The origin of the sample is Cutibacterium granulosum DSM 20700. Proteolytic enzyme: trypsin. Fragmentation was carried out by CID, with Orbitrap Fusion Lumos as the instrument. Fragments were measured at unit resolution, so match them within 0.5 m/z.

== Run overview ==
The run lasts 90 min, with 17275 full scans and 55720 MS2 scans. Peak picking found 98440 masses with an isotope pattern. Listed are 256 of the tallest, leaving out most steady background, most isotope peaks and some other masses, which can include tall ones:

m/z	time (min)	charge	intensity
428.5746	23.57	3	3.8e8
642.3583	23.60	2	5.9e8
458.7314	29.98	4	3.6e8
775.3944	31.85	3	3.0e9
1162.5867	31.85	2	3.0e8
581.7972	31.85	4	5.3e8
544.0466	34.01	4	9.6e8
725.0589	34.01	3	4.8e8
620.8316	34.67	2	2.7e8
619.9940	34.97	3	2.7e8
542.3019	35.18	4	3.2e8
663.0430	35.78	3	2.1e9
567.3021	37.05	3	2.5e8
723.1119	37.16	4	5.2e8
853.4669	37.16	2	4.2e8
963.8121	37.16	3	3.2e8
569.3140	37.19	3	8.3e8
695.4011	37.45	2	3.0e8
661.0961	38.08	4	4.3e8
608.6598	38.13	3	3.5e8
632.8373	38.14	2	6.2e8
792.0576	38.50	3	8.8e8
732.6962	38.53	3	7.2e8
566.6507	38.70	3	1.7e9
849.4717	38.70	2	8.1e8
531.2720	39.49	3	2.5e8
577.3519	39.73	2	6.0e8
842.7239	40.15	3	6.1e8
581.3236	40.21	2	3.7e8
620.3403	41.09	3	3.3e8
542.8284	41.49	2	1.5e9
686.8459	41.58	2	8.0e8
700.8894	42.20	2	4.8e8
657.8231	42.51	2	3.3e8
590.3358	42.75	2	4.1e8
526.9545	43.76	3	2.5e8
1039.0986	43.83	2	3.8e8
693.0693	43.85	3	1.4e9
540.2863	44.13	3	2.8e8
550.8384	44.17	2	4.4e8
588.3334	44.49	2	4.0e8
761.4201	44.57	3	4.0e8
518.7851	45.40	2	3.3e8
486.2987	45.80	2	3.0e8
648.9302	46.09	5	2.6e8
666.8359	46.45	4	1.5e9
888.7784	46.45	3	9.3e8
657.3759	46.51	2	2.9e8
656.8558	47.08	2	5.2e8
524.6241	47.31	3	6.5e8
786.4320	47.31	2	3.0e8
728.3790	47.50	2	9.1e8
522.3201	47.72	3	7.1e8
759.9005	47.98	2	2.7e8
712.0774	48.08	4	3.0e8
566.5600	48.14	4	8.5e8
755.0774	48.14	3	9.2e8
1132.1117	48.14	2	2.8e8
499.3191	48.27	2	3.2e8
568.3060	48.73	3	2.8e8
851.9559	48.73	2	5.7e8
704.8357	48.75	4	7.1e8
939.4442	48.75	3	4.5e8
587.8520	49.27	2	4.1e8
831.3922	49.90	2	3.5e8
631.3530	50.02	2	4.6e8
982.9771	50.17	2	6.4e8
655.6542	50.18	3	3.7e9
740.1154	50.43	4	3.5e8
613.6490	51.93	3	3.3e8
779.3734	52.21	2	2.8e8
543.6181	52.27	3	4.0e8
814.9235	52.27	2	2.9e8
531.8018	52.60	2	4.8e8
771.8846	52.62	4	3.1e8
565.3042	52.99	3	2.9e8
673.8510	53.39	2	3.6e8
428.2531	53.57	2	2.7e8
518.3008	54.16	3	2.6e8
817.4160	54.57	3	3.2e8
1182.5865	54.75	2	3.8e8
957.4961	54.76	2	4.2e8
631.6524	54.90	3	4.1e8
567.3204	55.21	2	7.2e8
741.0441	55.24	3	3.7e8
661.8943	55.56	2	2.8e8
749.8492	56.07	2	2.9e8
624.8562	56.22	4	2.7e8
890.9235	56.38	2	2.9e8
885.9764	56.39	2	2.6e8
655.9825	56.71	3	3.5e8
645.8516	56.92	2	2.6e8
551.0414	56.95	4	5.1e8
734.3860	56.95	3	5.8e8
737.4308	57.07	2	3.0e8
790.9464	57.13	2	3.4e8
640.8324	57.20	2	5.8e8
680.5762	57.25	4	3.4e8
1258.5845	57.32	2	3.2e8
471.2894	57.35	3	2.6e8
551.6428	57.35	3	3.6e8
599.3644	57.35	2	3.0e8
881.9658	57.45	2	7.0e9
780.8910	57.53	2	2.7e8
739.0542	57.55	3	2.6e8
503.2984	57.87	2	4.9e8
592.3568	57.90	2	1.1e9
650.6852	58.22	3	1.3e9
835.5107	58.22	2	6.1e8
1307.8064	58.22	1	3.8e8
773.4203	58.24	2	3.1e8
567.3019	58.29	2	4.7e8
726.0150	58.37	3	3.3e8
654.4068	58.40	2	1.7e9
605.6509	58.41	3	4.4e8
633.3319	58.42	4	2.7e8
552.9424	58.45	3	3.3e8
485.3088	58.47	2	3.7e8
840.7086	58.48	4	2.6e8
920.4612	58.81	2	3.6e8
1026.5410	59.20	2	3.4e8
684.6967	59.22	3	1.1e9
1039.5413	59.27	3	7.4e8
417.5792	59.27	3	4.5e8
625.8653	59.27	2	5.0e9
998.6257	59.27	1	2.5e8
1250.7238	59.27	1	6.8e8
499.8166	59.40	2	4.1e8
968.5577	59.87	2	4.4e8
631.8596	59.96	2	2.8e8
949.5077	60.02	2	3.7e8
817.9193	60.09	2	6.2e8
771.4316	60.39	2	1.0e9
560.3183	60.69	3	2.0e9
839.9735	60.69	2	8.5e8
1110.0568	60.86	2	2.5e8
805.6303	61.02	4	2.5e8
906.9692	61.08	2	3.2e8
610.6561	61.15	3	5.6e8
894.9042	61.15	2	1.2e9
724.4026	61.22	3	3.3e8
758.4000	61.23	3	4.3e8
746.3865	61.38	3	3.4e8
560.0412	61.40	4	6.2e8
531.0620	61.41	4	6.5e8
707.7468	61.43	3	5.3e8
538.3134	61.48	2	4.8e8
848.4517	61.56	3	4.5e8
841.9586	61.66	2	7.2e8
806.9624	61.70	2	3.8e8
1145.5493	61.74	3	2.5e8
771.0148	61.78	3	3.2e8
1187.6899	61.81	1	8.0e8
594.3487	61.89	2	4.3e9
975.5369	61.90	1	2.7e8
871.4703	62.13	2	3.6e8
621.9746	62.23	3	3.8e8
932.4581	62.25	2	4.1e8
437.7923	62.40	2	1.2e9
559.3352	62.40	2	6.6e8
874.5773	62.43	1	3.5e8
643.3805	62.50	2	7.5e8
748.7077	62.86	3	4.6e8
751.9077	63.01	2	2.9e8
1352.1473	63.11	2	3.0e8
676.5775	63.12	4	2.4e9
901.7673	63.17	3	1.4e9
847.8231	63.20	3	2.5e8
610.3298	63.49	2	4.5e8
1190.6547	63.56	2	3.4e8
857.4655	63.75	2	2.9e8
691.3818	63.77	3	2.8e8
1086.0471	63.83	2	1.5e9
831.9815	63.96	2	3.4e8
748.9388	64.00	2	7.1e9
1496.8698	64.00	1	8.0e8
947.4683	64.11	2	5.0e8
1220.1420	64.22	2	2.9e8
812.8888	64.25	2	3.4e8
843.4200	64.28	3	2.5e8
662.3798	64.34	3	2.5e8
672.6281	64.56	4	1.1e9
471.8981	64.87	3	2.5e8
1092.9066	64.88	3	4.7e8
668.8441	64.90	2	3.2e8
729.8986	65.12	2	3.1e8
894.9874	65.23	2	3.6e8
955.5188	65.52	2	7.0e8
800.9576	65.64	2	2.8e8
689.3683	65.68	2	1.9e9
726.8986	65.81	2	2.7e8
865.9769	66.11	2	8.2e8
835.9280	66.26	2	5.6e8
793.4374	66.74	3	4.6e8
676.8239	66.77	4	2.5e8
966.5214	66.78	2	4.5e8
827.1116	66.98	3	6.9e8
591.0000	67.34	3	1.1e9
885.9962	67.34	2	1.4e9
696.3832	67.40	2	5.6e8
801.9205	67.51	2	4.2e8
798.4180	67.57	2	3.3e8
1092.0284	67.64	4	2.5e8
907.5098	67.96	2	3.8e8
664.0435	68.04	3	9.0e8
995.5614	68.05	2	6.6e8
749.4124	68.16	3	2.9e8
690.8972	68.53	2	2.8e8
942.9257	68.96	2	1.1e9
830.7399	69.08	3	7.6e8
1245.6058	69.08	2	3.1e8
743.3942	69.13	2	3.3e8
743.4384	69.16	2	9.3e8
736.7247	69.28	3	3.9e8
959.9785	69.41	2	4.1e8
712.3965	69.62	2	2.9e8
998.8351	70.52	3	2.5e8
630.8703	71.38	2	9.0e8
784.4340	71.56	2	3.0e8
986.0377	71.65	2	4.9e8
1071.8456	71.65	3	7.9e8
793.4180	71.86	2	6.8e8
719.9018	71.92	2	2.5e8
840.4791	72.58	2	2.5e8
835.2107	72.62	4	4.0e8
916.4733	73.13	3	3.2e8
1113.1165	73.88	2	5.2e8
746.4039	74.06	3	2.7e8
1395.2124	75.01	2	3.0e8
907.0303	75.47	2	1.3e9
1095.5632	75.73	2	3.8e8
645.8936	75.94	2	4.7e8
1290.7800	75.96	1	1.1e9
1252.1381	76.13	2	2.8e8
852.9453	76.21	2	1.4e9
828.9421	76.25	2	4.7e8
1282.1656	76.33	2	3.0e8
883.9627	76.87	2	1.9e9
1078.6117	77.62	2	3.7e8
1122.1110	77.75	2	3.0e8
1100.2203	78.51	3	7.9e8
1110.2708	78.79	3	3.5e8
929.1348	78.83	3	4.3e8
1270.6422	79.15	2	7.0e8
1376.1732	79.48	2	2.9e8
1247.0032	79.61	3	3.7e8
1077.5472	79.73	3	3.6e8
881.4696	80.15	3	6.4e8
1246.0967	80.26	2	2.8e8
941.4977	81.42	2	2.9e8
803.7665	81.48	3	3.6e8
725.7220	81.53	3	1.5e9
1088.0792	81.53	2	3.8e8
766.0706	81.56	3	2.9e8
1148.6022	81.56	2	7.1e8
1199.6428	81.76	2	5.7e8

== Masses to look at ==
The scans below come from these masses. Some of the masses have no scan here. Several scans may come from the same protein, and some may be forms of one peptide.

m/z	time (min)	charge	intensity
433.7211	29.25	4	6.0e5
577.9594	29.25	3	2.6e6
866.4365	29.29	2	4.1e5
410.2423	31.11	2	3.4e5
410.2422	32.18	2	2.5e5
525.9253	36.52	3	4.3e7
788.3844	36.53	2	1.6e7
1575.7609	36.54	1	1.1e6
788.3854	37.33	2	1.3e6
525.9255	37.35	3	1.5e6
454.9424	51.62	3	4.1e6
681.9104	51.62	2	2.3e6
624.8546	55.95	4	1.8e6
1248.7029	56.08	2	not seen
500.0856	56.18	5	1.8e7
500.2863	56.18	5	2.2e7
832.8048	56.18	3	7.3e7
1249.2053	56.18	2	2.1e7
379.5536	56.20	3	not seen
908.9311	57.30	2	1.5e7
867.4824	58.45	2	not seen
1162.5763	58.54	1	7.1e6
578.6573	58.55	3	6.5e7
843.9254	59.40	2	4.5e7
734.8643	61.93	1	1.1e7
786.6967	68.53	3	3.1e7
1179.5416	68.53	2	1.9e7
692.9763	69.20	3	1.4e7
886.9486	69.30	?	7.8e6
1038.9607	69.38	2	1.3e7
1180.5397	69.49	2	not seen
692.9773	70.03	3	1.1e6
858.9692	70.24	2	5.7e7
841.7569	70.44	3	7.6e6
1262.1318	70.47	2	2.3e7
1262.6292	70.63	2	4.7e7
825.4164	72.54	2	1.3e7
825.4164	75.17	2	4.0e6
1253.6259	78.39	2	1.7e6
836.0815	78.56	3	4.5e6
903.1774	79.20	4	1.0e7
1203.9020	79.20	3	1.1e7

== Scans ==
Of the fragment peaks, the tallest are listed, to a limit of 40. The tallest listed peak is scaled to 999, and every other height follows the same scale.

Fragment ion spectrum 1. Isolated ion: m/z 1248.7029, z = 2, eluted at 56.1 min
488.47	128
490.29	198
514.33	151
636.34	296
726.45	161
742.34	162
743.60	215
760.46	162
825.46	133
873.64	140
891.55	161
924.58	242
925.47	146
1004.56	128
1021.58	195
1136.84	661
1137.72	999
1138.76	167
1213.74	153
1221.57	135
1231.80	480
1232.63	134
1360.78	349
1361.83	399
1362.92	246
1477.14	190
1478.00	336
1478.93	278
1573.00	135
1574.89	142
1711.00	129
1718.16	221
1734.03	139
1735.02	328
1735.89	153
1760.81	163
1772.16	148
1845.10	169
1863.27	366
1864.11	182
Rank 1: HAAELLKQENLLPDVVHTSLLR (90%)
Source protein: 2,3-bisphosphoglycerate-dependent phosphoglycerate mutase (gpmA, A0A9X5LT31)
Interpreted peaks:
mz,ion
1136.84,y10
1231.80,y11-H2O
1360.78,b12
924.58,y8
1021.58,y9-H2O
1845.10,y16-NH3
891.55,b8
726.45,y6
925.47,y8 isotope
873.64,b8-H2O
1734.03,y15
1573.00,b14
1232.63,y11-H2O isotope
825.46,y7
488.47,y4

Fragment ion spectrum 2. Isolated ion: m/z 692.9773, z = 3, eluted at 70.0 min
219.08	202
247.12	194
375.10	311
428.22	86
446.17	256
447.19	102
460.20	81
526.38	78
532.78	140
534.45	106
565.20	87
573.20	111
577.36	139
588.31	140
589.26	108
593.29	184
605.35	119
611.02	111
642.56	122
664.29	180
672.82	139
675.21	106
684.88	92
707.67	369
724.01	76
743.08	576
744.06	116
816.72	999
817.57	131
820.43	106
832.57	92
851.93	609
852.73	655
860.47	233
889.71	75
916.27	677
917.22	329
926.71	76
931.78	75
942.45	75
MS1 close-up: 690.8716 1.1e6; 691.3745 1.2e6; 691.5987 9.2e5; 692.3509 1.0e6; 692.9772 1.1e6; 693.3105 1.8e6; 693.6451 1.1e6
Rank 1: DMQAFAMFASDLDDTSRR (90%)
Source protein: ATP synthase subunit alpha (atpA, U1GMK3)
Interpreted peaks:
mz,ion
816.72,y14++
916.27,y16++
851.93,y15++
743.08,y13++
707.67,y12++
375.10,b3
446.17,b4
219.08,a2
247.12,b2
593.29,b5
664.29,b6
532.78,y9++
611.02,y16+++
447.19,b4 isotope
428.22,b4-H2O or y11+++
942.45,b8

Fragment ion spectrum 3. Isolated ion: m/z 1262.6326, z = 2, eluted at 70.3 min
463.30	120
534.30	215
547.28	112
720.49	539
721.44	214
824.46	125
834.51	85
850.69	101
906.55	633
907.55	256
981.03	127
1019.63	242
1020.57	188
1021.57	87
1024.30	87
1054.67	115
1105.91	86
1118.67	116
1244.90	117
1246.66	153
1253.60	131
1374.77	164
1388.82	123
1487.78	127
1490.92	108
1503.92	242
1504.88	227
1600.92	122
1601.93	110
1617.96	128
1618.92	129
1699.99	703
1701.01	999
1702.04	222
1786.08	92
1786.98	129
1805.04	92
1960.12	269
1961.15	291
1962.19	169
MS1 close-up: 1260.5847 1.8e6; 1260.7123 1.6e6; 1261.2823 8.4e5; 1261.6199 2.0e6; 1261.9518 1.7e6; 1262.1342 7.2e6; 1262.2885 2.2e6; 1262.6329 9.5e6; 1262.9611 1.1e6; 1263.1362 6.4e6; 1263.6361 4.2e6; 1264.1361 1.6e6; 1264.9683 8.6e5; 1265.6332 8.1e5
Rank 1: QGQYSPYPVEQQVISVWAGTTGK as its M+1 isotope (95%)
Source protein: ATP synthase subunit alpha (atpA, U1GMK3)
Interpreted peaks:
mz,ion
1699.99,y16
906.55,y9
720.49,y7
1961.15,y18 isotope
1960.12,y18
907.55,y9 isotope
1019.63,y10
1503.92,y14
534.30,y6
721.44,y7 isotope
1020.57,b9
1374.77,y13
1246.66,y12
1786.98,b16-NH3
1618.92,b14 isotope
1617.96,b14
1487.78,b13-NH3
824.46,b7
1600.92,b14-NH3
463.30,y5
1118.67,y11
547.28,b5-NH3
1601.93,b14-NH3 isotope
850.69,y16++
1024.30,y19++
1021.57,b9 isotope
1105.91,y20++

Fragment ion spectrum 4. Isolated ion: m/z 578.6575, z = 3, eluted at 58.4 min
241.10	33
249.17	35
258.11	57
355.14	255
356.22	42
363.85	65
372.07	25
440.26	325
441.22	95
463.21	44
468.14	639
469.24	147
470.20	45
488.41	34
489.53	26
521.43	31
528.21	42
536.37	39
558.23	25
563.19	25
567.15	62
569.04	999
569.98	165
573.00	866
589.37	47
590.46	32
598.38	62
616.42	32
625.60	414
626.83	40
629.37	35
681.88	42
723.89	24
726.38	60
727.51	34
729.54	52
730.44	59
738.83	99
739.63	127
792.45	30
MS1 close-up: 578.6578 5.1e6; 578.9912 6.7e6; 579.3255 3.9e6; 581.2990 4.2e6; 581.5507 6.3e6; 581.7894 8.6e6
Against scan 1, this peptide measures about 762.44 Da lighter. The peaks in common include scan 1's y4 and y6. Shifted by that mass: that scan's b12 to 598.38 (b5 here).
Rank 1: QENLLPDVVHTSLLR (99%)
Source protein: 2,3-bisphosphoglycerate-dependent phosphoglycerate mutase (gpmA, A0A9X5LT31)
Interpreted peaks:
mz,ion
569.04,y10++
573.00,prec-H2O+++
468.14,b4-NH3
625.60,y11++
355.14,b3-NH3
469.24,b4-NH3 isotope
738.83,y13++
598.38,b5
726.38,y6
258.11,b2
589.37,y5
681.88,y12++
356.22,b3-NH3 isotope
488.41,y4
727.51,y6 isotope
241.10,b2-NH3
372.07,b3
723.89,b13++

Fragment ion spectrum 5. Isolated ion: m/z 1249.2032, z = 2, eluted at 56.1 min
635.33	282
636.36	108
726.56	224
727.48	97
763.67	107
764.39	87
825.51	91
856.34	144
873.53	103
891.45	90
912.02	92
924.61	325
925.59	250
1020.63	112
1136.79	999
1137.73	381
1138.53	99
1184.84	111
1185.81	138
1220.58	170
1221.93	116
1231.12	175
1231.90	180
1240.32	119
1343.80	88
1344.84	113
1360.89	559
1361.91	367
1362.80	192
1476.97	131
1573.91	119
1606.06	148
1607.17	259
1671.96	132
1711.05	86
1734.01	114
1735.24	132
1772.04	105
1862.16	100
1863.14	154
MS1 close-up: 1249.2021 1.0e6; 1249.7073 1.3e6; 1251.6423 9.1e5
Rank 1: HAAELLKQENLLPDVVHTSLLR as its M+1 isotope (85%)
Source protein: 2,3-bisphosphoglycerate-dependent phosphoglycerate mutase (gpmA, A0A9X5LT31)
Interpreted peaks:
mz,ion
1136.79,y10
1360.89,b12
1137.73,y10 isotope
1361.91,b12 isotope
924.61,y8
635.33,b6
726.56,y6
1231.90,y11-H2O
1606.06,y14
1671.96,b15
1476.97,y13
1734.01,y15
1344.84,y12-H2O
1020.63,b9
636.36,b6 isotope
763.67,b7
873.53,b8-H2O
1862.16,y16
727.48,y6 isotope
825.51,y7
891.45,b8
1343.80,b12-NH3

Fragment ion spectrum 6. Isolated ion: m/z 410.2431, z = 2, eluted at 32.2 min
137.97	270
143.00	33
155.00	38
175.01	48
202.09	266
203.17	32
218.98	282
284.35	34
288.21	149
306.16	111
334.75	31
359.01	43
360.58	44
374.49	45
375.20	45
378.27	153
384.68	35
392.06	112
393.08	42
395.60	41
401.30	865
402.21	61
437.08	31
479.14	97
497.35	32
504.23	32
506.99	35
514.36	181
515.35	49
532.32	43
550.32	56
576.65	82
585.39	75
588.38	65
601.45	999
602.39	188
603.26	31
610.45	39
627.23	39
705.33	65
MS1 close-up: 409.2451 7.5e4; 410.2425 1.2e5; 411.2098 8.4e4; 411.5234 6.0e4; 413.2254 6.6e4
Rank 1: AM(+15.99)SLLLR (99%)
Source protein: ATP synthase subunit alpha (atpA, U1GMK3)
Interpreted peaks:
mz,ion
601.45,y5
218.98,b2
202.09,b2-NH3
602.39,y5 isotope
514.36,y4
288.21,y2
306.16,b3
515.35,y4 isotope
175.01,y1
532.32,b5
497.35,y4-NH3

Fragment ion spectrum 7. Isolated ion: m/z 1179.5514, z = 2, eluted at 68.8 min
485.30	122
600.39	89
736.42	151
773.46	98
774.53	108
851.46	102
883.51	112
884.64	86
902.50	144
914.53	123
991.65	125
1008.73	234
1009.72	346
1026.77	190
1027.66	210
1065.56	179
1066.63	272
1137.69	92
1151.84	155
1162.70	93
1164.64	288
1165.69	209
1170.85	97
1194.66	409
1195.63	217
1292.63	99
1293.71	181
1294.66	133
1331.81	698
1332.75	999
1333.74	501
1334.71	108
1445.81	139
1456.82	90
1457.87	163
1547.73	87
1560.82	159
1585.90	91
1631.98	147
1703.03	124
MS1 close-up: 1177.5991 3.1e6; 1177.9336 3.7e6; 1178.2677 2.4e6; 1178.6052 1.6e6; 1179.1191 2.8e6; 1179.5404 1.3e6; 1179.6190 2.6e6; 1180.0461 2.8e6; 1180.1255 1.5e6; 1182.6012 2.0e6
Rank 1: FEHDMLEYVGANTDVFDSIR (90%)
Source protein: ATP synthase subunit alpha (atpA, U1GMK3)
Interpreted peaks:
mz,ion
1194.66,y11
1164.64,b9
1066.63,y9
1195.63,y11 isotope
1165.69,b9 isotope
1293.71,y12
1065.56,b8
736.42,y6
902.50,b7
1294.66,y12 isotope
851.46,y7
1292.63,b11
773.46,b6
1170.85,prec-H2O++
1137.69,y10
1585.90,y14
1456.82,y13

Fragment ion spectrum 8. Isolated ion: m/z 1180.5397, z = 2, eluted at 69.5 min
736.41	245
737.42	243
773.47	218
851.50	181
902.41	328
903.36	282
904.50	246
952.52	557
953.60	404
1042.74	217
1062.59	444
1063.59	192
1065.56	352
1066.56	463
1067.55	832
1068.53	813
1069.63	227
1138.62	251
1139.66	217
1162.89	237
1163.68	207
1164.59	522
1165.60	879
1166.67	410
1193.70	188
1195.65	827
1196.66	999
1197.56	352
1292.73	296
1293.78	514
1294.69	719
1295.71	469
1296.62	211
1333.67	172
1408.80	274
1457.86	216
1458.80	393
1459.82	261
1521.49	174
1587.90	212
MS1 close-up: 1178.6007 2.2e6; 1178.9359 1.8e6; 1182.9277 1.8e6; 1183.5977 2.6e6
Rank 1: FEHDMLEYVGAN(+0.98)TDVFDSIR as its M+1 isotope (90%)
Source protein: ATP synthase subunit alpha (atpA, U1GMK3)
Interpreted peaks:
mz,ion
1067.55,y9
1195.65,y11
1294.69,y12
952.52,y8
1164.59,b9
1295.71,y12 isotope
953.60,y8 isotope
1065.56,b8
902.41,b7
1292.73,b11
1138.62,y10
736.41,y6
773.47,b6
1139.66,y10 isotope
1457.86,y13
851.50,y7

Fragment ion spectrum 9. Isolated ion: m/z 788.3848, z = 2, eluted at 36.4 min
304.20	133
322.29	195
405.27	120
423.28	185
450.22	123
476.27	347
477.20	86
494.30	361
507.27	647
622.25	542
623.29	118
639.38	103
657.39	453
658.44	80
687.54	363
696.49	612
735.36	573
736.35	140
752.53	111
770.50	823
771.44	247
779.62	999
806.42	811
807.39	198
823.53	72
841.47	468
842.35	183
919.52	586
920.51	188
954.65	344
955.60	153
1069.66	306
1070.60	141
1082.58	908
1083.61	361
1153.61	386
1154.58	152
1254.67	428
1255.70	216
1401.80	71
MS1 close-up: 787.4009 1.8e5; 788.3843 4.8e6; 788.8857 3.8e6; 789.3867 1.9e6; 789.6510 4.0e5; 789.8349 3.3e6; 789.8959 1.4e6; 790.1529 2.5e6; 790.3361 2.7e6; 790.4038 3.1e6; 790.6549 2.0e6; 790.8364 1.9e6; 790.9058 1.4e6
Rank 1: AIHTAYLALDGC(+57.02)DR (99%)
Source protein: 2,3-bisphosphoglycerate-dependent phosphoglycerate mutase (gpmA, A0A9X5LT31)
Interpreted peaks:
mz,ion
779.62,prec-H2O++
1082.58,y9
770.50,b7
806.42,y7
507.27,y4
696.49,y12++
919.52,y8
735.36,y6
622.25,y5
841.47,b8
657.39,b6
1254.67,y11
1153.61,y10
494.30,b5
1083.61,y9 isotope
476.27,b5-H2O
954.65,b9
1069.66,b10
771.44,b7 isotope
1255.70,y11 isotope
807.39,y7 isotope
322.29,b3
920.51,y8 isotope
423.28,b4
842.35,b8 isotope
955.60,b9 isotope
1154.58,y10 isotope
1070.60,b10 isotope
736.35,y6 isotope
304.20,b3-H2O
450.22,y3
405.27,b4-H2O
623.29,y5 isotope
752.53,b7-H2O
639.38,b6-H2O
477.20,b5-H2O isotope
658.44,b6 isotope
823.53,b8-H2O
1401.80,b13

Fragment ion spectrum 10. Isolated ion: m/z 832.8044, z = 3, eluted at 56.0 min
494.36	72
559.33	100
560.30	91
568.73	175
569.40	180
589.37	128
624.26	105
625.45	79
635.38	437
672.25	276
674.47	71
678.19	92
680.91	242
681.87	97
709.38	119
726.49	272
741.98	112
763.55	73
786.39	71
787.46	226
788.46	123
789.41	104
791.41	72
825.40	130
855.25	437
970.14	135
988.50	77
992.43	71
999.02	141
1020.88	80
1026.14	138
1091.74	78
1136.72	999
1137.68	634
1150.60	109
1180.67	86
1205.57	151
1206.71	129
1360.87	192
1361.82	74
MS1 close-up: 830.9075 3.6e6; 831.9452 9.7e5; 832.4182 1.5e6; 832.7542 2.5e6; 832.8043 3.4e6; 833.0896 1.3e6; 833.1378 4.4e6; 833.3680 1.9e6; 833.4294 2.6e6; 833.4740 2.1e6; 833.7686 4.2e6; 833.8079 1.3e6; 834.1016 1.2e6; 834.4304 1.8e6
The same neutral mass as scan 1, at another charge and at about the same time. Recurring here: that scan's b12, y6, y7 and y10.
Rank 1: HAAELLKQENLLPDVVHTSLLR (90%)
Source protein: 2,3-bisphosphoglycerate-dependent phosphoglycerate mutase (gpmA, A0A9X5LT31)
Interpreted peaks:
mz,ion
1136.72,y10
1137.68,y10 isotope
635.38,b6
726.49,y6
680.91,b12++
1360.87,b12
825.40,y7
589.37,y5
709.38,y6-NH3
624.26,b11++
988.50,y17++
1361.82,b12 isotope
763.55,b7
494.36,a5

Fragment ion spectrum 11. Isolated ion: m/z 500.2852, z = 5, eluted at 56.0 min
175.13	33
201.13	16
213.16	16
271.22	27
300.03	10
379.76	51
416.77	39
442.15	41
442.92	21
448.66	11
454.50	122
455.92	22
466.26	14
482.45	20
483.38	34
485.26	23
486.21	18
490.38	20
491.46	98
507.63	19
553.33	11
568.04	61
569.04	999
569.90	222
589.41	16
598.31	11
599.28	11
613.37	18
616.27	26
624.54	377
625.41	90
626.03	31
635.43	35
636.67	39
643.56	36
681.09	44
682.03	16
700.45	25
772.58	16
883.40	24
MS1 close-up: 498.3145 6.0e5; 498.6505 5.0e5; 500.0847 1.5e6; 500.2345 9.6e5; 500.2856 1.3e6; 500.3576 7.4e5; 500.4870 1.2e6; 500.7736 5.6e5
Rank 1: HAAELLKQENLLPDVVHTSLLR as its M+1 isotope (85%)
Source protein: 2,3-bisphosphoglycerate-dependent phosphoglycerate mutase (gpmA, A0A9X5LT31)
Interpreted peaks:
mz,ion
569.04,y10++
624.54,b11++
454.50,b12+++
568.04,b10++
681.09,b12++
635.43,b6
175.13,y1
271.22,y2-NH3

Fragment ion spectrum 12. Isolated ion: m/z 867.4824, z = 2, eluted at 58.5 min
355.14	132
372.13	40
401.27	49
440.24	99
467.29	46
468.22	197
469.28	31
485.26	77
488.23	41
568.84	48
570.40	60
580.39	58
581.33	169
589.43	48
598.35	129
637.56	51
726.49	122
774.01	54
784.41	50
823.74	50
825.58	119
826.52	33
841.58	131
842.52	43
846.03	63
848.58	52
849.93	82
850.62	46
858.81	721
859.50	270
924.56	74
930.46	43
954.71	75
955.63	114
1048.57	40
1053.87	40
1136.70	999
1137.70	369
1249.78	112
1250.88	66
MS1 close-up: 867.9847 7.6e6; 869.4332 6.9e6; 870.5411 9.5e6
Same neutral mass as scan 4, in a different charge state and at about the same time. The peaks in common include that scan's b3, b5, y4, y5, y6 and y10++.
Rank 1: QENLLPDVVHTSLLR (99%)
Source protein: 2,3-bisphosphoglycerate-dependent phosphoglycerate mutase (gpmA, A0A9X5LT31)
Interpreted peaks:
mz,ion
1136.70,y10
858.81,prec-H2O++
1137.70,y10 isotope
468.22,b4-NH3
581.33,b5-NH3
355.14,b3-NH3
598.35,b5
726.49,y6
825.58,y7
1249.78,y11
485.26,b4
924.56,y8
1250.88,y11 isotope
570.40,a5
580.39,b5-H2O
401.27,y3
568.84,y10++
589.43,y5
467.29,b4-H2O
488.23,y4
372.13,b3
826.52,y7 isotope
469.28,b4-NH3 isotope

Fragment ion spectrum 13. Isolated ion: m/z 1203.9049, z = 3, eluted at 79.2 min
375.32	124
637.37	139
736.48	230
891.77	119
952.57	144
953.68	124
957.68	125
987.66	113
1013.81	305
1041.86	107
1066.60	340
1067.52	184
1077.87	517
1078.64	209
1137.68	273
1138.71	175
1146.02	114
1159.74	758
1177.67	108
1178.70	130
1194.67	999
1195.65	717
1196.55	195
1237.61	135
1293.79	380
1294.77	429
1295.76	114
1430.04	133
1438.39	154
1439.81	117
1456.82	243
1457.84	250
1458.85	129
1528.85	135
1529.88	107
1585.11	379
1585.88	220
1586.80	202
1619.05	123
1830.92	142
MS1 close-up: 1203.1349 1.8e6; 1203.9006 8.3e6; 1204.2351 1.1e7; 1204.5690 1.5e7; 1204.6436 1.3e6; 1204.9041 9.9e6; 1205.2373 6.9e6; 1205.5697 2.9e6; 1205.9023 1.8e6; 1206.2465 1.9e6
Relative to scan 7, the neutral mass is about 1251.60 Da heavier. The peaks in common include scan 7's y6, y9, y10, y11, y12, y13 and y14.
Rank 1: LDDVPVDDVQRFEHDMLEYVGANTDVFDSIR (90%)
Source protein: ATP synthase subunit alpha (atpA, U1GMK3)
Interpreted peaks:
mz,ion
1194.67,y11
1195.65,y11 isotope
1077.87,b18++
1293.79,y12
1066.60,y9
1137.68,y10
1457.84,y13 isotope
1456.82,y13
736.48,y6
1585.88,y14
1586.80,y14 isotope
1067.52,y9 isotope
1138.71,y10 isotope
952.57,y8
637.37,y5
1528.85,b13
375.32,y3
1439.81,y13-NH3
1146.02,b30+++
1177.67,y11-NH3
1529.88,b13 isotope
1041.86,y18++

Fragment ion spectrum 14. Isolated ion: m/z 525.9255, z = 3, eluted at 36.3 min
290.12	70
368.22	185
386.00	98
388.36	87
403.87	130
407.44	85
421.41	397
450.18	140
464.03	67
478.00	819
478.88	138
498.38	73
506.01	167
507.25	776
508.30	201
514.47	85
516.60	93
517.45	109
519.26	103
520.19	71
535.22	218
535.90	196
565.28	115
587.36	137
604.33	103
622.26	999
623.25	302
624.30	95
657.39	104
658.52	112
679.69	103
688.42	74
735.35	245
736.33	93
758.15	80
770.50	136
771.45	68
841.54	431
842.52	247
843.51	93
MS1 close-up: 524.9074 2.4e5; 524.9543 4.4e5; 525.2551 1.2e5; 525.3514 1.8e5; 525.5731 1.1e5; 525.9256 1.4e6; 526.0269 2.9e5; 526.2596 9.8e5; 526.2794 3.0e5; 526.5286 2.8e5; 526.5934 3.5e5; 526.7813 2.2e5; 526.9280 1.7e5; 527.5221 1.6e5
The same neutral mass as scan 9, at another charge and at about the same time. The peaks in common include that scan's b6, b7, b8, y3, y4, y5 and y6.
Rank 1: AIHTAYLALDGC(+57.02)DR (99%)
Source protein: 2,3-bisphosphoglycerate-dependent phosphoglycerate mutase (gpmA, A0A9X5LT31)
Interpreted peaks:
mz,ion
622.26,y5
478.00,b9++
507.25,y4
841.54,b8
421.41,b8++
623.25,y5 isotope
842.52,b8 isotope
735.35,y6
535.22,b10++
508.30,y4 isotope
368.22,y6++
450.18,y3
770.50,b7
403.87,y7++
657.39,b6
386.00,b7++
736.33,y6 isotope
290.12,y2
771.45,b7 isotope

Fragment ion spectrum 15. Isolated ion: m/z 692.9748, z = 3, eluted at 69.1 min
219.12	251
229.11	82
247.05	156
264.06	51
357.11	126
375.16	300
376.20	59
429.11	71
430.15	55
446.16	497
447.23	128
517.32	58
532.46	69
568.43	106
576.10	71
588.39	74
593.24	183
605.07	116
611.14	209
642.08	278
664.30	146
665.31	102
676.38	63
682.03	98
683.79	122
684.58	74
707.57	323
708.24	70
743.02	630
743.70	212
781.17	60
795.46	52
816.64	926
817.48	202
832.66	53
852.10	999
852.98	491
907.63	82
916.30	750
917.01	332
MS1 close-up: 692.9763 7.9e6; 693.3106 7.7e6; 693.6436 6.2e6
Same precursor as scan 2. Shared peaks include scan 2's b5, b6, y12++, y13++, y14++, y15++, y16++ and y16+++.
Rank 1: DMQAFAMFASDLDDTSRR (90%)
Source protein: ATP synthase subunit alpha (atpA, U1GMK3)
Interpreted peaks:
mz,ion
852.10,y15++
816.64,y14++
916.30,y16++
743.02,y13++
446.16,b4
707.57,y12++
375.16,b3
642.08,y11++
219.12,a2
611.14,y16+++
593.24,b5
247.05,b2
664.30,b6
447.23,b4 isotope
357.11,b3-H2O
568.43,y10++
229.11,b2-H2O
429.11,b4-NH3
376.20,b3 isotope
795.46,b7

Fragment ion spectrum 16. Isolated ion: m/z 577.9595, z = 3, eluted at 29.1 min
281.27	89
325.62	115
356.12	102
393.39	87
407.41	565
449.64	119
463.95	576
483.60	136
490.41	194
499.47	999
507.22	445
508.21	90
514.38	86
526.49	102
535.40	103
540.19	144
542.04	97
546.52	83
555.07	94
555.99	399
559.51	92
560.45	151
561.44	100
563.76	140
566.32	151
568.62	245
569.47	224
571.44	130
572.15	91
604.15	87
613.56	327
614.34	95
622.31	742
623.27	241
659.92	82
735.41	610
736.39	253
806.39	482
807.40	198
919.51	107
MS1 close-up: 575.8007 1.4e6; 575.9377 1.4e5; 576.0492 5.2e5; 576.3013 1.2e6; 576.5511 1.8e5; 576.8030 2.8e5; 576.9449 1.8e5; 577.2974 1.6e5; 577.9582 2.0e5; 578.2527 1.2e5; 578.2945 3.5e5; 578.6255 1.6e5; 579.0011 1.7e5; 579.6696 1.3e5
Compared with scan 9, the neutral mass is about 156.10 Da heavier. Recurring here: that scan's y4, y5, y6, y7 and y8.
Rank 1: RAIHTAYLALDGC(+57.02)DR (90%)
Source protein: 2,3-bisphosphoglycerate-dependent phosphoglycerate mutase (gpmA, A0A9X5LT31)
Interpreted peaks:
mz,ion
499.47,b9++
622.31,y5
735.41,y6
463.95,b8++
407.41,b7++
806.39,y7
507.22,y4
555.99,b10++
613.56,b11++
736.39,y6 isotope
623.27,y5 isotope
807.40,y7 isotope
490.41,b9-H2O++
919.51,y8
542.04,y9++
572.15,prec-H2O+++
508.21,y4 isotope

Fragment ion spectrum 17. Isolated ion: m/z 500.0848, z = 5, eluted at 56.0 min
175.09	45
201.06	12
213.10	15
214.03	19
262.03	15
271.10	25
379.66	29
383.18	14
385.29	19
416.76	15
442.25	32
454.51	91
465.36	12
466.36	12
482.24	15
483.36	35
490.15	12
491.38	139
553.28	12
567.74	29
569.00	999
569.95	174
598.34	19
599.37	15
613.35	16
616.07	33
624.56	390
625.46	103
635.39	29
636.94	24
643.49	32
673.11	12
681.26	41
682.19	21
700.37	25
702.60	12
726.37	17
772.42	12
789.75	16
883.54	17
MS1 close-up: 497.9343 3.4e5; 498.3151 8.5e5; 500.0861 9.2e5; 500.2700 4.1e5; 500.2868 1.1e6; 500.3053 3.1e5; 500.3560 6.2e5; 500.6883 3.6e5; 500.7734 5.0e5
Same neutral mass as scan 10, at another charge and at about the same time. The peaks in common include scan 10's b6, b11++ and b12++.
Rank 1: HAAELLKQENLLPDVVHTSLLR (90%)
Source protein: 2,3-bisphosphoglycerate-dependent phosphoglycerate mutase (gpmA, A0A9X5LT31)
Interpreted peaks:
mz,ion
569.00,y10++
624.56,b11++
454.51,b12+++
175.09,y1
681.26,b12++
635.39,b6
567.74,b10++
271.10,y2-NH3
636.94,b17+++

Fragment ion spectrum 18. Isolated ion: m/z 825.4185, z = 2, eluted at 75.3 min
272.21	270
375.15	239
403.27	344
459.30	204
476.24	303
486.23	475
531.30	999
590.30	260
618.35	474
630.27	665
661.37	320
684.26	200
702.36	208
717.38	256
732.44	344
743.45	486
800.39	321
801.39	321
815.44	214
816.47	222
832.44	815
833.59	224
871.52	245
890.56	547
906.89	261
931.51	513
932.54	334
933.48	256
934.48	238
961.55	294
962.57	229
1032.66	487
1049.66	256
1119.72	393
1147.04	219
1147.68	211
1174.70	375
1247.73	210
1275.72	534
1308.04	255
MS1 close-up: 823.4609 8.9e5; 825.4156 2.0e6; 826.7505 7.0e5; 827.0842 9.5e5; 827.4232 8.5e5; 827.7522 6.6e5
Rank 1: NLFTGWVDVDLNEK (90%)
Source protein: 2,3-bisphosphoglycerate-dependent phosphoglycerate mutase (gpmA, A0A9X5LT31)
Interpreted peaks:
mz,ion
832.44,y7
1275.72,y11
931.51,y8
1032.66,b9
618.35,y5
1174.70,y10
932.54,y8 isotope
800.39,b7-H2O
801.39,b7-NH3
476.24,b4
717.38,y6
375.15,b3
833.59,y7 isotope
816.47,prec-H2O++
815.44,y7-NH3
1147.68,b10
702.36,b6-NH3
459.30,b4-NH3

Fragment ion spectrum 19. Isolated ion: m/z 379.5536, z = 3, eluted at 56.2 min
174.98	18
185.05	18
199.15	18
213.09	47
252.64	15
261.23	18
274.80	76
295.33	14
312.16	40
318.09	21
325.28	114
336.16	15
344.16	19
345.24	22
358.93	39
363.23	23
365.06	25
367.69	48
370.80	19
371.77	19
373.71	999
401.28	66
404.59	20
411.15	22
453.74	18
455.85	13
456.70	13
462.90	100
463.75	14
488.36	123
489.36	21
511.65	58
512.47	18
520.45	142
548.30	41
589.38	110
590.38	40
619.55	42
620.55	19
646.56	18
Against scan 12, this peptide measures about 597.31 Da lighter. Shared peaks include that scan's y3, y4 and y5.
Rank 1: PDVVHTSLLR (99%)
Source protein: 2,3-bisphosphoglycerate-dependent phosphoglycerate mutase (gpmA, A0A9X5LT31)
Interpreted peaks:
mz,ion
373.71,prec-H2O+++
520.45,y9++
488.36,y4
325.28,b6++
589.38,y5
462.90,y8++
274.80,b5++
401.28,y3
213.09,b2
548.30,b5
312.16,b3
590.38,y5 isotope
411.15,b4
489.36,y4 isotope

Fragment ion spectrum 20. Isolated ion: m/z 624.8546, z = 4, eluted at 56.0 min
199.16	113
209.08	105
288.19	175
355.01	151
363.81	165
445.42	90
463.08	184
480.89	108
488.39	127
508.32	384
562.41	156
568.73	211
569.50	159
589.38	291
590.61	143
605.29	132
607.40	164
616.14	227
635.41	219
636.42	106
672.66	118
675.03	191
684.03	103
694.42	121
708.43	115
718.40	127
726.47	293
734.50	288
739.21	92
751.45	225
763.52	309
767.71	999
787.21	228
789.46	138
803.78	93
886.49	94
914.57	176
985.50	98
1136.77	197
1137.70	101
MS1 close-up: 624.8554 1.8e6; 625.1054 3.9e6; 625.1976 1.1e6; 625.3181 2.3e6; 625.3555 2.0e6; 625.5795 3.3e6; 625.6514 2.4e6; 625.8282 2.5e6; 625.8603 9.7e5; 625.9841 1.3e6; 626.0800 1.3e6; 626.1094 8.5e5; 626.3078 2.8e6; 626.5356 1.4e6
Same neutral mass as scan 1, in a different charge state and at about the same time. Recurring here: scan 1's y4, y6 and y10.
Rank 1: HAAELLKQENLLPDVVHTSLLR (99%)
Source protein: 2,3-bisphosphoglycerate-dependent phosphoglycerate mutase (gpmA, A0A9X5LT31)
Interpreted peaks:
mz,ion
763.52,b7
726.47,y6
589.38,y5
787.21,b14++ or y21+++
635.41,b6
1136.77,y10
463.08,y8++
288.19,y2
363.81,y6++
607.40,a6
488.39,y4
708.43,y6-H2O
636.42,b6 isotope
209.08,b2
1137.70,y10 isotope
886.49,b16++
803.78,y14++
739.21,y13++

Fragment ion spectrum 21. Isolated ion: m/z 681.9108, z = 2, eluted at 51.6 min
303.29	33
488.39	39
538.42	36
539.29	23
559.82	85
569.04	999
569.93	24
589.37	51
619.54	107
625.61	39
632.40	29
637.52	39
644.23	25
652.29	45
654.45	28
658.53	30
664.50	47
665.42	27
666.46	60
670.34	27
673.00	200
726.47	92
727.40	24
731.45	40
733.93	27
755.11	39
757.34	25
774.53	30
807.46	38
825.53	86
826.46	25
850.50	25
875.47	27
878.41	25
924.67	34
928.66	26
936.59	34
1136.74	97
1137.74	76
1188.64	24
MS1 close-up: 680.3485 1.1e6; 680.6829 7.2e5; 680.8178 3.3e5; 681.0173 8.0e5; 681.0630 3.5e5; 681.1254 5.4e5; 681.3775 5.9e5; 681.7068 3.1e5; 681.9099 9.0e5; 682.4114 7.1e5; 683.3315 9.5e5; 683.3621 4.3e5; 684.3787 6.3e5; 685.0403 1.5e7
Against scan 19, the neutral mass is about 226.17 Da heavier. The peaks in common include that scan's y4 and y5. Shifted by that mass: scan 19's b3 to 538.42 (b5 here), b4 to 637.52 (b6 here), b5 to 774.53 (b7 here).
Rank 1: LLPDVVHTSLLR (99%)
Source protein: 2,3-bisphosphoglycerate-dependent phosphoglycerate mutase (gpmA, A0A9X5LT31)
Interpreted peaks:
mz,ion
569.04,y10++
673.00,prec-H2O++
619.54,b6-H2O
1136.74,y10
726.47,y6
825.53,y7
559.82,y10-H2O++
1137.74,y10 isotope
589.37,y5
625.61,y11++
637.52,b6
488.39,y4
807.46,y7-H2O
538.42,b5
924.67,y8
774.53,b7
875.47,b8
826.46,y7 isotope
727.40,y6 isotope
1188.64,b11

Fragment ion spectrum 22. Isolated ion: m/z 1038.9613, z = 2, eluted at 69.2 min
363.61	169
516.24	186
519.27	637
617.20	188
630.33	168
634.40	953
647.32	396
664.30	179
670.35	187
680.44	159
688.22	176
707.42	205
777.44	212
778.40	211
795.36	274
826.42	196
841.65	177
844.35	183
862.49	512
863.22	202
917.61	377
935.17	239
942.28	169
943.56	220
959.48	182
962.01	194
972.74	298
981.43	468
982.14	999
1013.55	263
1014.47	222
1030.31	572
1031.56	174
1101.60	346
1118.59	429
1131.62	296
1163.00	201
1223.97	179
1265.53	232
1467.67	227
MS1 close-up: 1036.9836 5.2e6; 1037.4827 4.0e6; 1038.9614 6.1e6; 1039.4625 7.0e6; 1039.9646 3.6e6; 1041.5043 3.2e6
The same neutral mass as scan 15, in a different charge state and at about the same time. Recurring here: scan 15's b6, b7 and y12++.
Rank 1: DMQAFAMFASDLDDTSRR (90%)
Source protein: ATP synthase subunit alpha (atpA, U1GMK3)
Interpreted peaks:
mz,ion
634.40,y5
519.27,y4
1030.31,prec-H2O++
862.49,y7
981.43,y17++
1118.59,y10-NH3
647.32,b6-NH3
795.36,b7
1013.55,b9
1265.53,y11-NH3
1467.67,y13-NH3
777.44,b7-H2O
707.42,y12++
959.48,y8-H2O
664.30,b6

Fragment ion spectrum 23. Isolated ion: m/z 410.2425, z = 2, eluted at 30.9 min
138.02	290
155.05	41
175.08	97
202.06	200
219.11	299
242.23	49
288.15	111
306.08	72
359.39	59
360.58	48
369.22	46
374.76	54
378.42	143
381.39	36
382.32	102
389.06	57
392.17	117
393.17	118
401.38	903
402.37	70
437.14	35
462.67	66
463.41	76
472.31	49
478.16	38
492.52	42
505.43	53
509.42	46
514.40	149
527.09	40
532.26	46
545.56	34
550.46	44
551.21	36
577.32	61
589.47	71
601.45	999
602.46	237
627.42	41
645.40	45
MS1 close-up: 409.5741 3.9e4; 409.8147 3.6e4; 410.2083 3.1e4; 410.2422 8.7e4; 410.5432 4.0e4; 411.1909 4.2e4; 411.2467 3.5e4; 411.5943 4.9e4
The same precursor as scan 6. Shared peaks include that scan's b2, b3, b5, y1, y4 and y5.
Rank 1: AM(+15.99)SLLLR (99%)
Source protein: ATP synthase subunit alpha (atpA, U1GMK3)
Interpreted peaks:
mz,ion
601.45,y5
219.11,b2
602.46,y5 isotope
514.40,y4
288.15,y2 or b3-H2O
175.08,y1
306.08,b3
532.26,b5
645.40,b6
627.42,b6-H2O

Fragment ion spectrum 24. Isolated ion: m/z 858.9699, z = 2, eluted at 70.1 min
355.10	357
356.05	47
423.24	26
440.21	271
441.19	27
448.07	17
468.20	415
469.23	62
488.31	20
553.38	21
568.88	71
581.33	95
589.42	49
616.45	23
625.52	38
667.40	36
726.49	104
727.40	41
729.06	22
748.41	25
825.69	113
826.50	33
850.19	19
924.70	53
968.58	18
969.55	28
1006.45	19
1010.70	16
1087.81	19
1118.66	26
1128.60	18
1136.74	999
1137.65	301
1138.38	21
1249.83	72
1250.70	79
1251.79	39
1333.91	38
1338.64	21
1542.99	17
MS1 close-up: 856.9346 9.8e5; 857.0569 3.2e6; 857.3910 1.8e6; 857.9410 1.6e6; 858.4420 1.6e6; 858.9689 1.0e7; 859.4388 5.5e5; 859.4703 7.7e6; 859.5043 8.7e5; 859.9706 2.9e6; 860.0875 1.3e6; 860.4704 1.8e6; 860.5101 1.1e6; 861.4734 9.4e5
Relative to scan 12, this peptide measures about 17.02 Da lighter. Shared peaks include scan 12's y4, y5, y6, y7, y8, y10, y10++ and y11. Moved by the same mass: scan 12's b3 to 355.10, b4 to 468.20, b5 to 581.33.
Rank 1: (-17.03)-QENLLPDVVHTSLLR (99%)
Source protein: 2,3-bisphosphoglycerate-dependent phosphoglycerate mutase (gpmA, A0A9X5LT31)
Interpreted peaks:
mz,ion
1136.74,y10
468.20,b4
355.10,b3
1137.65,y10 isotope
440.21,a4
825.69,y7
726.49,y6
581.33,b5
1249.83,y11
568.88,y10++
469.23,b4 isotope
924.70,y8
589.42,y5
356.05,b3 isotope
727.40,y6 isotope
625.52,y11++
826.50,y7 isotope
1118.66,y10-H2O
616.45,y11-H2O++
553.38,a5
488.31,y4
1128.60,b10

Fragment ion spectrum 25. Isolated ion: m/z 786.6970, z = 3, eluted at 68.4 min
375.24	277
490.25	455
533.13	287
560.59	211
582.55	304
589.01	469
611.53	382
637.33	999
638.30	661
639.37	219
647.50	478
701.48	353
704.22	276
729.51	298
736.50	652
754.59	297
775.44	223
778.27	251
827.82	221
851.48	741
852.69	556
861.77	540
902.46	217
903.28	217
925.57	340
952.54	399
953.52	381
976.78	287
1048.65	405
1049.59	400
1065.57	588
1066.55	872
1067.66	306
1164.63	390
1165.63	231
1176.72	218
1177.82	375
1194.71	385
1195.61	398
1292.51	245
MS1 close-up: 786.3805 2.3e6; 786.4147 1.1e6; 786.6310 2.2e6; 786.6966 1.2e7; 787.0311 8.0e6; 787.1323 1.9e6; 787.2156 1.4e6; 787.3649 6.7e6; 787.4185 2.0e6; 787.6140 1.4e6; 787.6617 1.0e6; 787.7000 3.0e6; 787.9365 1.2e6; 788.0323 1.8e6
Same neutral mass as scan 7, at another charge and at about the same time. The peaks in common include scan 7's b7, b8, b9, b11, y6, y7, y9 and y11.
Rank 1: FEHDMLEYVGANTDVFDSIR (99%)
Source protein: ATP synthase subunit alpha (atpA, U1GMK3)
Interpreted peaks:
mz,ion
637.33,y5
1066.55,y9
851.48,y7
736.50,y6
1065.57,b8
861.77,b15++
647.50,y12++
490.25,y4
952.54,y8
1164.63,b9
1194.71,y11
611.53,b10++
1067.66,y9 isotope
754.59,b13++
533.13,b8++
375.24,y3
704.22,b12++
1292.51,b11
1165.63,b9 isotope
902.46,b7
560.59,y10-H2O++

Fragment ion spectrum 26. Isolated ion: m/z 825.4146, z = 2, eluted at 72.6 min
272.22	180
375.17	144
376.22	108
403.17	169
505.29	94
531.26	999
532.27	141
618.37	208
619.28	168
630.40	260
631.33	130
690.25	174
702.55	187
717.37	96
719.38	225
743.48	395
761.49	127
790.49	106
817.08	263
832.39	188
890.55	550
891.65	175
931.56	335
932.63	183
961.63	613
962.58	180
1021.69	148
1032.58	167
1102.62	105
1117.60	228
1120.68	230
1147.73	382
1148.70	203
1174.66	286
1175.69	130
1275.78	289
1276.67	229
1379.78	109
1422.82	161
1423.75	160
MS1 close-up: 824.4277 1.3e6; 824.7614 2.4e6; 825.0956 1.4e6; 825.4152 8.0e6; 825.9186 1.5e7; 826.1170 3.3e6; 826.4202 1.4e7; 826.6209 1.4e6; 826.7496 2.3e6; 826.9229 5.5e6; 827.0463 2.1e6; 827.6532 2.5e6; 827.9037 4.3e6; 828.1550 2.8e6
The same precursor as scan 18, but 3 min earlier. Shared peaks include scan 18's b9, b10, y5, y6, y7, y8, y10 and y11.
Rank 1: NLFTGWVDVDLNEK (99%)
Source protein: 2,3-bisphosphoglycerate-dependent phosphoglycerate mutase (gpmA, A0A9X5LT31)
Interpreted peaks:
mz,ion
1147.73,b10
931.56,y8
1275.78,y11
1174.66,y10
1276.67,y11 isotope
1117.60,y9
719.38,b6
618.37,y5
1148.70,b10 isotope
832.39,y7
932.63,y8 isotope
1032.58,b9
1422.82,y12
1423.75,y12 isotope
375.17,b3
1175.69,y10 isotope
790.49,a7
717.37,y6
505.29,a5

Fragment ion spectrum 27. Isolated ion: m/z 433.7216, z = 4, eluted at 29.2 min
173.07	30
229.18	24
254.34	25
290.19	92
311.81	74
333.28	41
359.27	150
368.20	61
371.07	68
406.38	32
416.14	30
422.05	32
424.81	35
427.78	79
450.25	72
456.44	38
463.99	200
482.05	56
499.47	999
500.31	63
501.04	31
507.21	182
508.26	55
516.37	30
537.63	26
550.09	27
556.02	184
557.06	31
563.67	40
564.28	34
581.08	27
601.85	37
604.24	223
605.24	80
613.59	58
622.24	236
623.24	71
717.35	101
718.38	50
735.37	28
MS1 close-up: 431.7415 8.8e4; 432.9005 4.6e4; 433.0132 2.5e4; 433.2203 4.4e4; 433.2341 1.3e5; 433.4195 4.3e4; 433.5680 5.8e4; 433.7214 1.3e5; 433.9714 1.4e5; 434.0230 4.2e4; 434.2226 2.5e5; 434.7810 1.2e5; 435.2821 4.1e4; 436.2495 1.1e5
The same neutral mass as scan 16, in a different charge state and at about the same time. Shared peaks include scan 16's b8++, b9++, b10++, b11++, y4, y5 and y6.
Rank 1: RAIHTAYLALDGC(+57.02)DR (90%)
Source protein: 2,3-bisphosphoglycerate-dependent phosphoglycerate mutase (gpmA, A0A9X5LT31)
Interpreted peaks:
mz,ion
499.47,b9++
622.24,y5
604.24,y5-H2O or b11-H2O++
463.99,b8++
556.02,b10++
507.21,y4
717.35,y6-H2O
290.19,y2
450.25,y3
623.24,y5 isotope
613.59,b11++
508.26,y4 isotope
735.37,y6

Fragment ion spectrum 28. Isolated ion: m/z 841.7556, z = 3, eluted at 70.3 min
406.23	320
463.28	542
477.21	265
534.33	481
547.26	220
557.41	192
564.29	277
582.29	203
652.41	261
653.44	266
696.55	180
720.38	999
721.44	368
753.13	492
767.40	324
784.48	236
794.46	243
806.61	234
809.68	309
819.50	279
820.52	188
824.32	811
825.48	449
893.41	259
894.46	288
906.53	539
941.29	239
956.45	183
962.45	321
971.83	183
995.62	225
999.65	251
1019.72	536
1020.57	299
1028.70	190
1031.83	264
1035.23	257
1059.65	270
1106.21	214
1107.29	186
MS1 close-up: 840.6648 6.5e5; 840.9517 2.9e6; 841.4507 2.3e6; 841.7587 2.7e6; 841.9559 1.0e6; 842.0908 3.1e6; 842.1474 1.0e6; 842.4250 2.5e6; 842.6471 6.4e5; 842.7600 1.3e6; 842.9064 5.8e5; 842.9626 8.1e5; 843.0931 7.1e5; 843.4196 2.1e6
Rank 1: QGQYSPYPVEQQVISVWAGTTGK (99%)
Source protein: ATP synthase subunit alpha (atpA, U1GMK3)
Interpreted peaks:
mz,ion
720.38,y7
824.32,b7
463.28,y5
906.53,y9
1019.72,y10
753.13,b13++
534.33,y6
825.48,b7 isotope
721.44,y7 isotope
406.23,y4
809.68,b14++
819.50,y8
564.29,b5
1059.65,b19++
477.21,b4
893.41,a8 or b16-H2O++
995.62,b17++
547.26,b5-NH3
820.52,y8 isotope

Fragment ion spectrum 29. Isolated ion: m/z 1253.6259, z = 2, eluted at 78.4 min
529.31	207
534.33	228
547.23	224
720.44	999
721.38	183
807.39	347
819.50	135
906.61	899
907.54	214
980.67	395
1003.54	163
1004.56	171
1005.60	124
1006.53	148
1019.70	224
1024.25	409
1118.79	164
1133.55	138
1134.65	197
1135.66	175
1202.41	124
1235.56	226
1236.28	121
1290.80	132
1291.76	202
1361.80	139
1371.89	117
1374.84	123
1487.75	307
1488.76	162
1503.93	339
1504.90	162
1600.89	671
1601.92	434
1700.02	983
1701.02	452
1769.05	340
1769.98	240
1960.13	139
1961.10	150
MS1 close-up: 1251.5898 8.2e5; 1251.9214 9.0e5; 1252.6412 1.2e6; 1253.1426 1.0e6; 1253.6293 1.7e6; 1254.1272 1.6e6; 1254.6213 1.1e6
Relative to scan 28, the neutral mass is about 17.01 Da lighter. The peaks in common include scan 28's y6, y7, y8, y9 and y10. Moved by the same mass: that scan's b5 to 547.23, b7 to 807.39.
Rank 1: (-17.03)-QGQYSPYPVEQQVISVWAGTTGK (90%)
Source protein: ATP synthase subunit alpha (atpA, U1GMK3)
Interpreted peaks:
mz,ion
720.44,y7
1700.02,y16
906.61,y9
1600.89,b14
1701.02,y16 isotope
1601.92,b14 isotope
1024.25,y19++
980.67,y18++
807.39,b7
1769.05,b16-H2O
1503.93,y14
1487.75,b13
534.33,y6
547.23,b5
1019.70,y10
907.54,y9 isotope
529.31,b5-H2O
721.38,y7 isotope
1118.79,y11
1003.54,b9
1504.90,y14 isotope
1488.76,b13 isotope
1961.10,y18 isotope
1960.13,y18
819.50,y8
1374.84,y13

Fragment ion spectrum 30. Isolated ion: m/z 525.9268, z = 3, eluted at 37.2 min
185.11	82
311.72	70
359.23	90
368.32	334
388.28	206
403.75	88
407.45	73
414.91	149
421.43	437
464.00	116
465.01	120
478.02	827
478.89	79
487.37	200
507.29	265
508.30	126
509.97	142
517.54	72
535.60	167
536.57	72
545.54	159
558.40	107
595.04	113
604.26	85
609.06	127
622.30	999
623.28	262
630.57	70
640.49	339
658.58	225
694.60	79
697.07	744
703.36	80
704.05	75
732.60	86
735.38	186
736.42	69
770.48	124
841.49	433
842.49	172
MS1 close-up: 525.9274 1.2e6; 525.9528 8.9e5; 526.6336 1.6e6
The same neutral mass as scan 9, in a different charge state. Recurring here: that scan's b7, b8, y4, y5 and y6.
Rank 1: AIHTAYLALDGC(+57.02)DR (90%)
Source protein: 2,3-bisphosphoglycerate-dependent phosphoglycerate mutase (gpmA, A0A9X5LT31)
Interpreted peaks:
mz,ion
622.30,y5
478.02,b9++
421.43,b8++
841.49,b8
368.32,y6++
507.29,y4
623.28,y5 isotope
735.38,y6
842.49,b8 isotope
535.60,b10++
770.48,b7
403.75,y7++
604.26,y5-H2O
185.11,b2
311.72,y5++
736.42,y6 isotope

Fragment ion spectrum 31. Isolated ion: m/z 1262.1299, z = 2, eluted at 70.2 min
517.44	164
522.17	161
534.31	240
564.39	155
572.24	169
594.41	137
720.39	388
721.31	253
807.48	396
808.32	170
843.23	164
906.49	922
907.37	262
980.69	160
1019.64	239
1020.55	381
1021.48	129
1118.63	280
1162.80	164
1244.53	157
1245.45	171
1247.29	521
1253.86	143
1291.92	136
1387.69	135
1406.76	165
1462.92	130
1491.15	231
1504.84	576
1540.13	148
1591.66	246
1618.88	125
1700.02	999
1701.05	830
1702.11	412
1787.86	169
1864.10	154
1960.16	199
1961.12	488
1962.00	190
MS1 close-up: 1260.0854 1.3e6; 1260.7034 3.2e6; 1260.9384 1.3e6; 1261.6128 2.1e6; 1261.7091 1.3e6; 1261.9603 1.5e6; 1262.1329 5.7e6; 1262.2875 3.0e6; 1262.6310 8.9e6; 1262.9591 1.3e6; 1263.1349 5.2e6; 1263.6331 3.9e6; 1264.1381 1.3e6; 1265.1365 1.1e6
Same neutral mass as scan 28, at another charge and at about the same time. Recurring here: scan 28's b5, y6, y7, y9 and y10.
Rank 1: QGQYSPYPVEQQVISVWAGTTGK (90%)
Source protein: ATP synthase subunit alpha (atpA, U1GMK3)
Interpreted peaks:
mz,ion
1700.02,y16
906.49,y9
1701.05,y16 isotope
1504.84,b13
807.48,b7-NH3
720.39,y7
1020.55,b9
1118.63,y11
907.37,y9 isotope
534.31,y6
1019.64,y10
1960.16,y18
808.32,b7-NH3 isotope
980.69,y18++
564.39,b5
1387.69,b12-H2O
1021.48,b9 isotope

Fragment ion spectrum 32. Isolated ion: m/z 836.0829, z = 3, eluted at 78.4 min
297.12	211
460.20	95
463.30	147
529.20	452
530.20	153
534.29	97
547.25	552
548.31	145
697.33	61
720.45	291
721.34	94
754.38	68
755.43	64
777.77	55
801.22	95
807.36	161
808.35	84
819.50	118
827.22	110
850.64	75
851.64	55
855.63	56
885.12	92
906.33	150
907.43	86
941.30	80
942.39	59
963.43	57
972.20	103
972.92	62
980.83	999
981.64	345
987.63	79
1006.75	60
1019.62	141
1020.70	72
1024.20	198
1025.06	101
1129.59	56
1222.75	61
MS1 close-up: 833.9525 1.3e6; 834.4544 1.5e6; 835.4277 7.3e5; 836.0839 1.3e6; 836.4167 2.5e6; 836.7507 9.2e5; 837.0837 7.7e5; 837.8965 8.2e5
The same neutral mass as scan 29, in a different charge state and at about the same time. The peaks in common include that scan's b5, b7, y6, y7, y8, y10, y18++ and y19++.
Rank 1: (-17.03)-QGQYSPYPVEQQVISVWAGTTGK (90%)
Source protein: ATP synthase subunit alpha (atpA, U1GMK3)
Interpreted peaks:
mz,ion
980.83,y18++
547.25,b5
529.20,b5-H2O
720.45,y7
297.12,b3
1024.20,y19++
807.36,b7
463.30,y5
548.31,b5 isotope
1019.62,y10
819.50,y8
534.29,y6
801.22,b14++
460.20,b4
721.34,y7 isotope
885.12,b16-H2O++
808.35,b7 isotope
850.64,y16++
1020.70,y10 isotope

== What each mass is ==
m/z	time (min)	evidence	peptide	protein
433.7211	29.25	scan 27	RAIHTAYLALDGC(+57.02)DR	gpmA
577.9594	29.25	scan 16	RAIHTAYLALDGC(+57.02)DR	gpmA
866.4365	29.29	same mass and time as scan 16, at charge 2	RAIHTAYLALDGC(+57.02)DR	gpmA
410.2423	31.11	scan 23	AM(+15.99)SLLLR	atpA
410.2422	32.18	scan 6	AM(+15.99)SLLLR	atpA
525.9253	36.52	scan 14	AIHTAYLALDGC(+57.02)DR	gpmA
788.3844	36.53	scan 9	AIHTAYLALDGC(+57.02)DR	gpmA
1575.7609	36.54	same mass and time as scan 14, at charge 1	AIHTAYLALDGC(+57.02)DR	gpmA
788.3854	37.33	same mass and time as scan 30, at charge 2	AIHTAYLALDGC(+57.02)DR	gpmA
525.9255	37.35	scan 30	AIHTAYLALDGC(+57.02)DR	gpmA
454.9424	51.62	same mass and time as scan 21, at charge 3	LLPDVVHTSLLR	gpmA
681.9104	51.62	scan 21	LLPDVVHTSLLR	gpmA
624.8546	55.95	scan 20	HAAELLKQENLLPDVVHTSLLR	gpmA
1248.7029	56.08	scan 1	HAAELLKQENLLPDVVHTSLLR	gpmA
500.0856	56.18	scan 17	HAAELLKQENLLPDVVHTSLLR	gpmA
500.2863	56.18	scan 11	HAAELLKQENLLPDVVHTSLLR as its M+1 isotope	gpmA
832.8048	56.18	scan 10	HAAELLKQENLLPDVVHTSLLR	gpmA
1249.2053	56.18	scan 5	HAAELLKQENLLPDVVHTSLLR as its M+1 isotope	gpmA
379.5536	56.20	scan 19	PDVVHTSLLR	gpmA
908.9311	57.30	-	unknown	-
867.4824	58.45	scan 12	QENLLPDVVHTSLLR	gpmA
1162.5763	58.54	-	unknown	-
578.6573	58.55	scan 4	QENLLPDVVHTSLLR	gpmA
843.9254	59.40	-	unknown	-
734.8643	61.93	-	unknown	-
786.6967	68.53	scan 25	FEHDMLEYVGANTDVFDSIR	atpA
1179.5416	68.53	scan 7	FEHDMLEYVGANTDVFDSIR	atpA
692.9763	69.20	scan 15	DMQAFAMFASDLDDTSRR	atpA
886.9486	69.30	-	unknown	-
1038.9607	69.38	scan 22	DMQAFAMFASDLDDTSRR	atpA
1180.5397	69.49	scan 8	FEHDMLEYVGAN(+0.98)TDVFDSIR as its M+1 isotope	atpA
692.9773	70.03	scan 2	DMQAFAMFASDLDDTSRR	atpA
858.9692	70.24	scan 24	(-17.03)-QENLLPDVVHTSLLR	gpmA
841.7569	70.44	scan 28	QGQYSPYPVEQQVISVWAGTTGK	atpA
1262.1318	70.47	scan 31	QGQYSPYPVEQQVISVWAGTTGK	atpA
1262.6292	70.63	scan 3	QGQYSPYPVEQQVISVWAGTTGK as its M+1 isotope	atpA
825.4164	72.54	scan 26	NLFTGWVDVDLNEK	gpmA
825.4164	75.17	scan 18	NLFTGWVDVDLNEK	gpmA
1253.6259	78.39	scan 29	(-17.03)-QGQYSPYPVEQQVISVWAGTTGK	atpA
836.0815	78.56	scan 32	(-17.03)-QGQYSPYPVEQQVISVWAGTTGK	atpA
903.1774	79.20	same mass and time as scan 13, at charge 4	LDDVPVDDVQRFEHDMLEYVGANTDVFDSIR	atpA
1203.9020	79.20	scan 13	LDDVPVDDVQRFEHDMLEYVGANTDVFDSIR	atpA

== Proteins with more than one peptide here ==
- Scans 1, 4, 5, 9, 10, 11, 12, 14, 16, 17, 18, 19, 20, 21, 24, 26, 27 and 30: 7 peptides of 2,3-bisphosphoglycerate-dependent phosphoglycerate mutase (gpmA, A0A9X5LT31). These scans cover residues 19-32 and 39-75 of its 249 residues.
- Scans 2, 3, 6, 7, 8, 13, 15, 22, 23, 25, 28, 29, 31 and 32: 5 peptides of ATP synthase subunit alpha (atpA, U1GMK3). These scans cover residues 285-291, 404-421 and 435-488 of its 545 residues.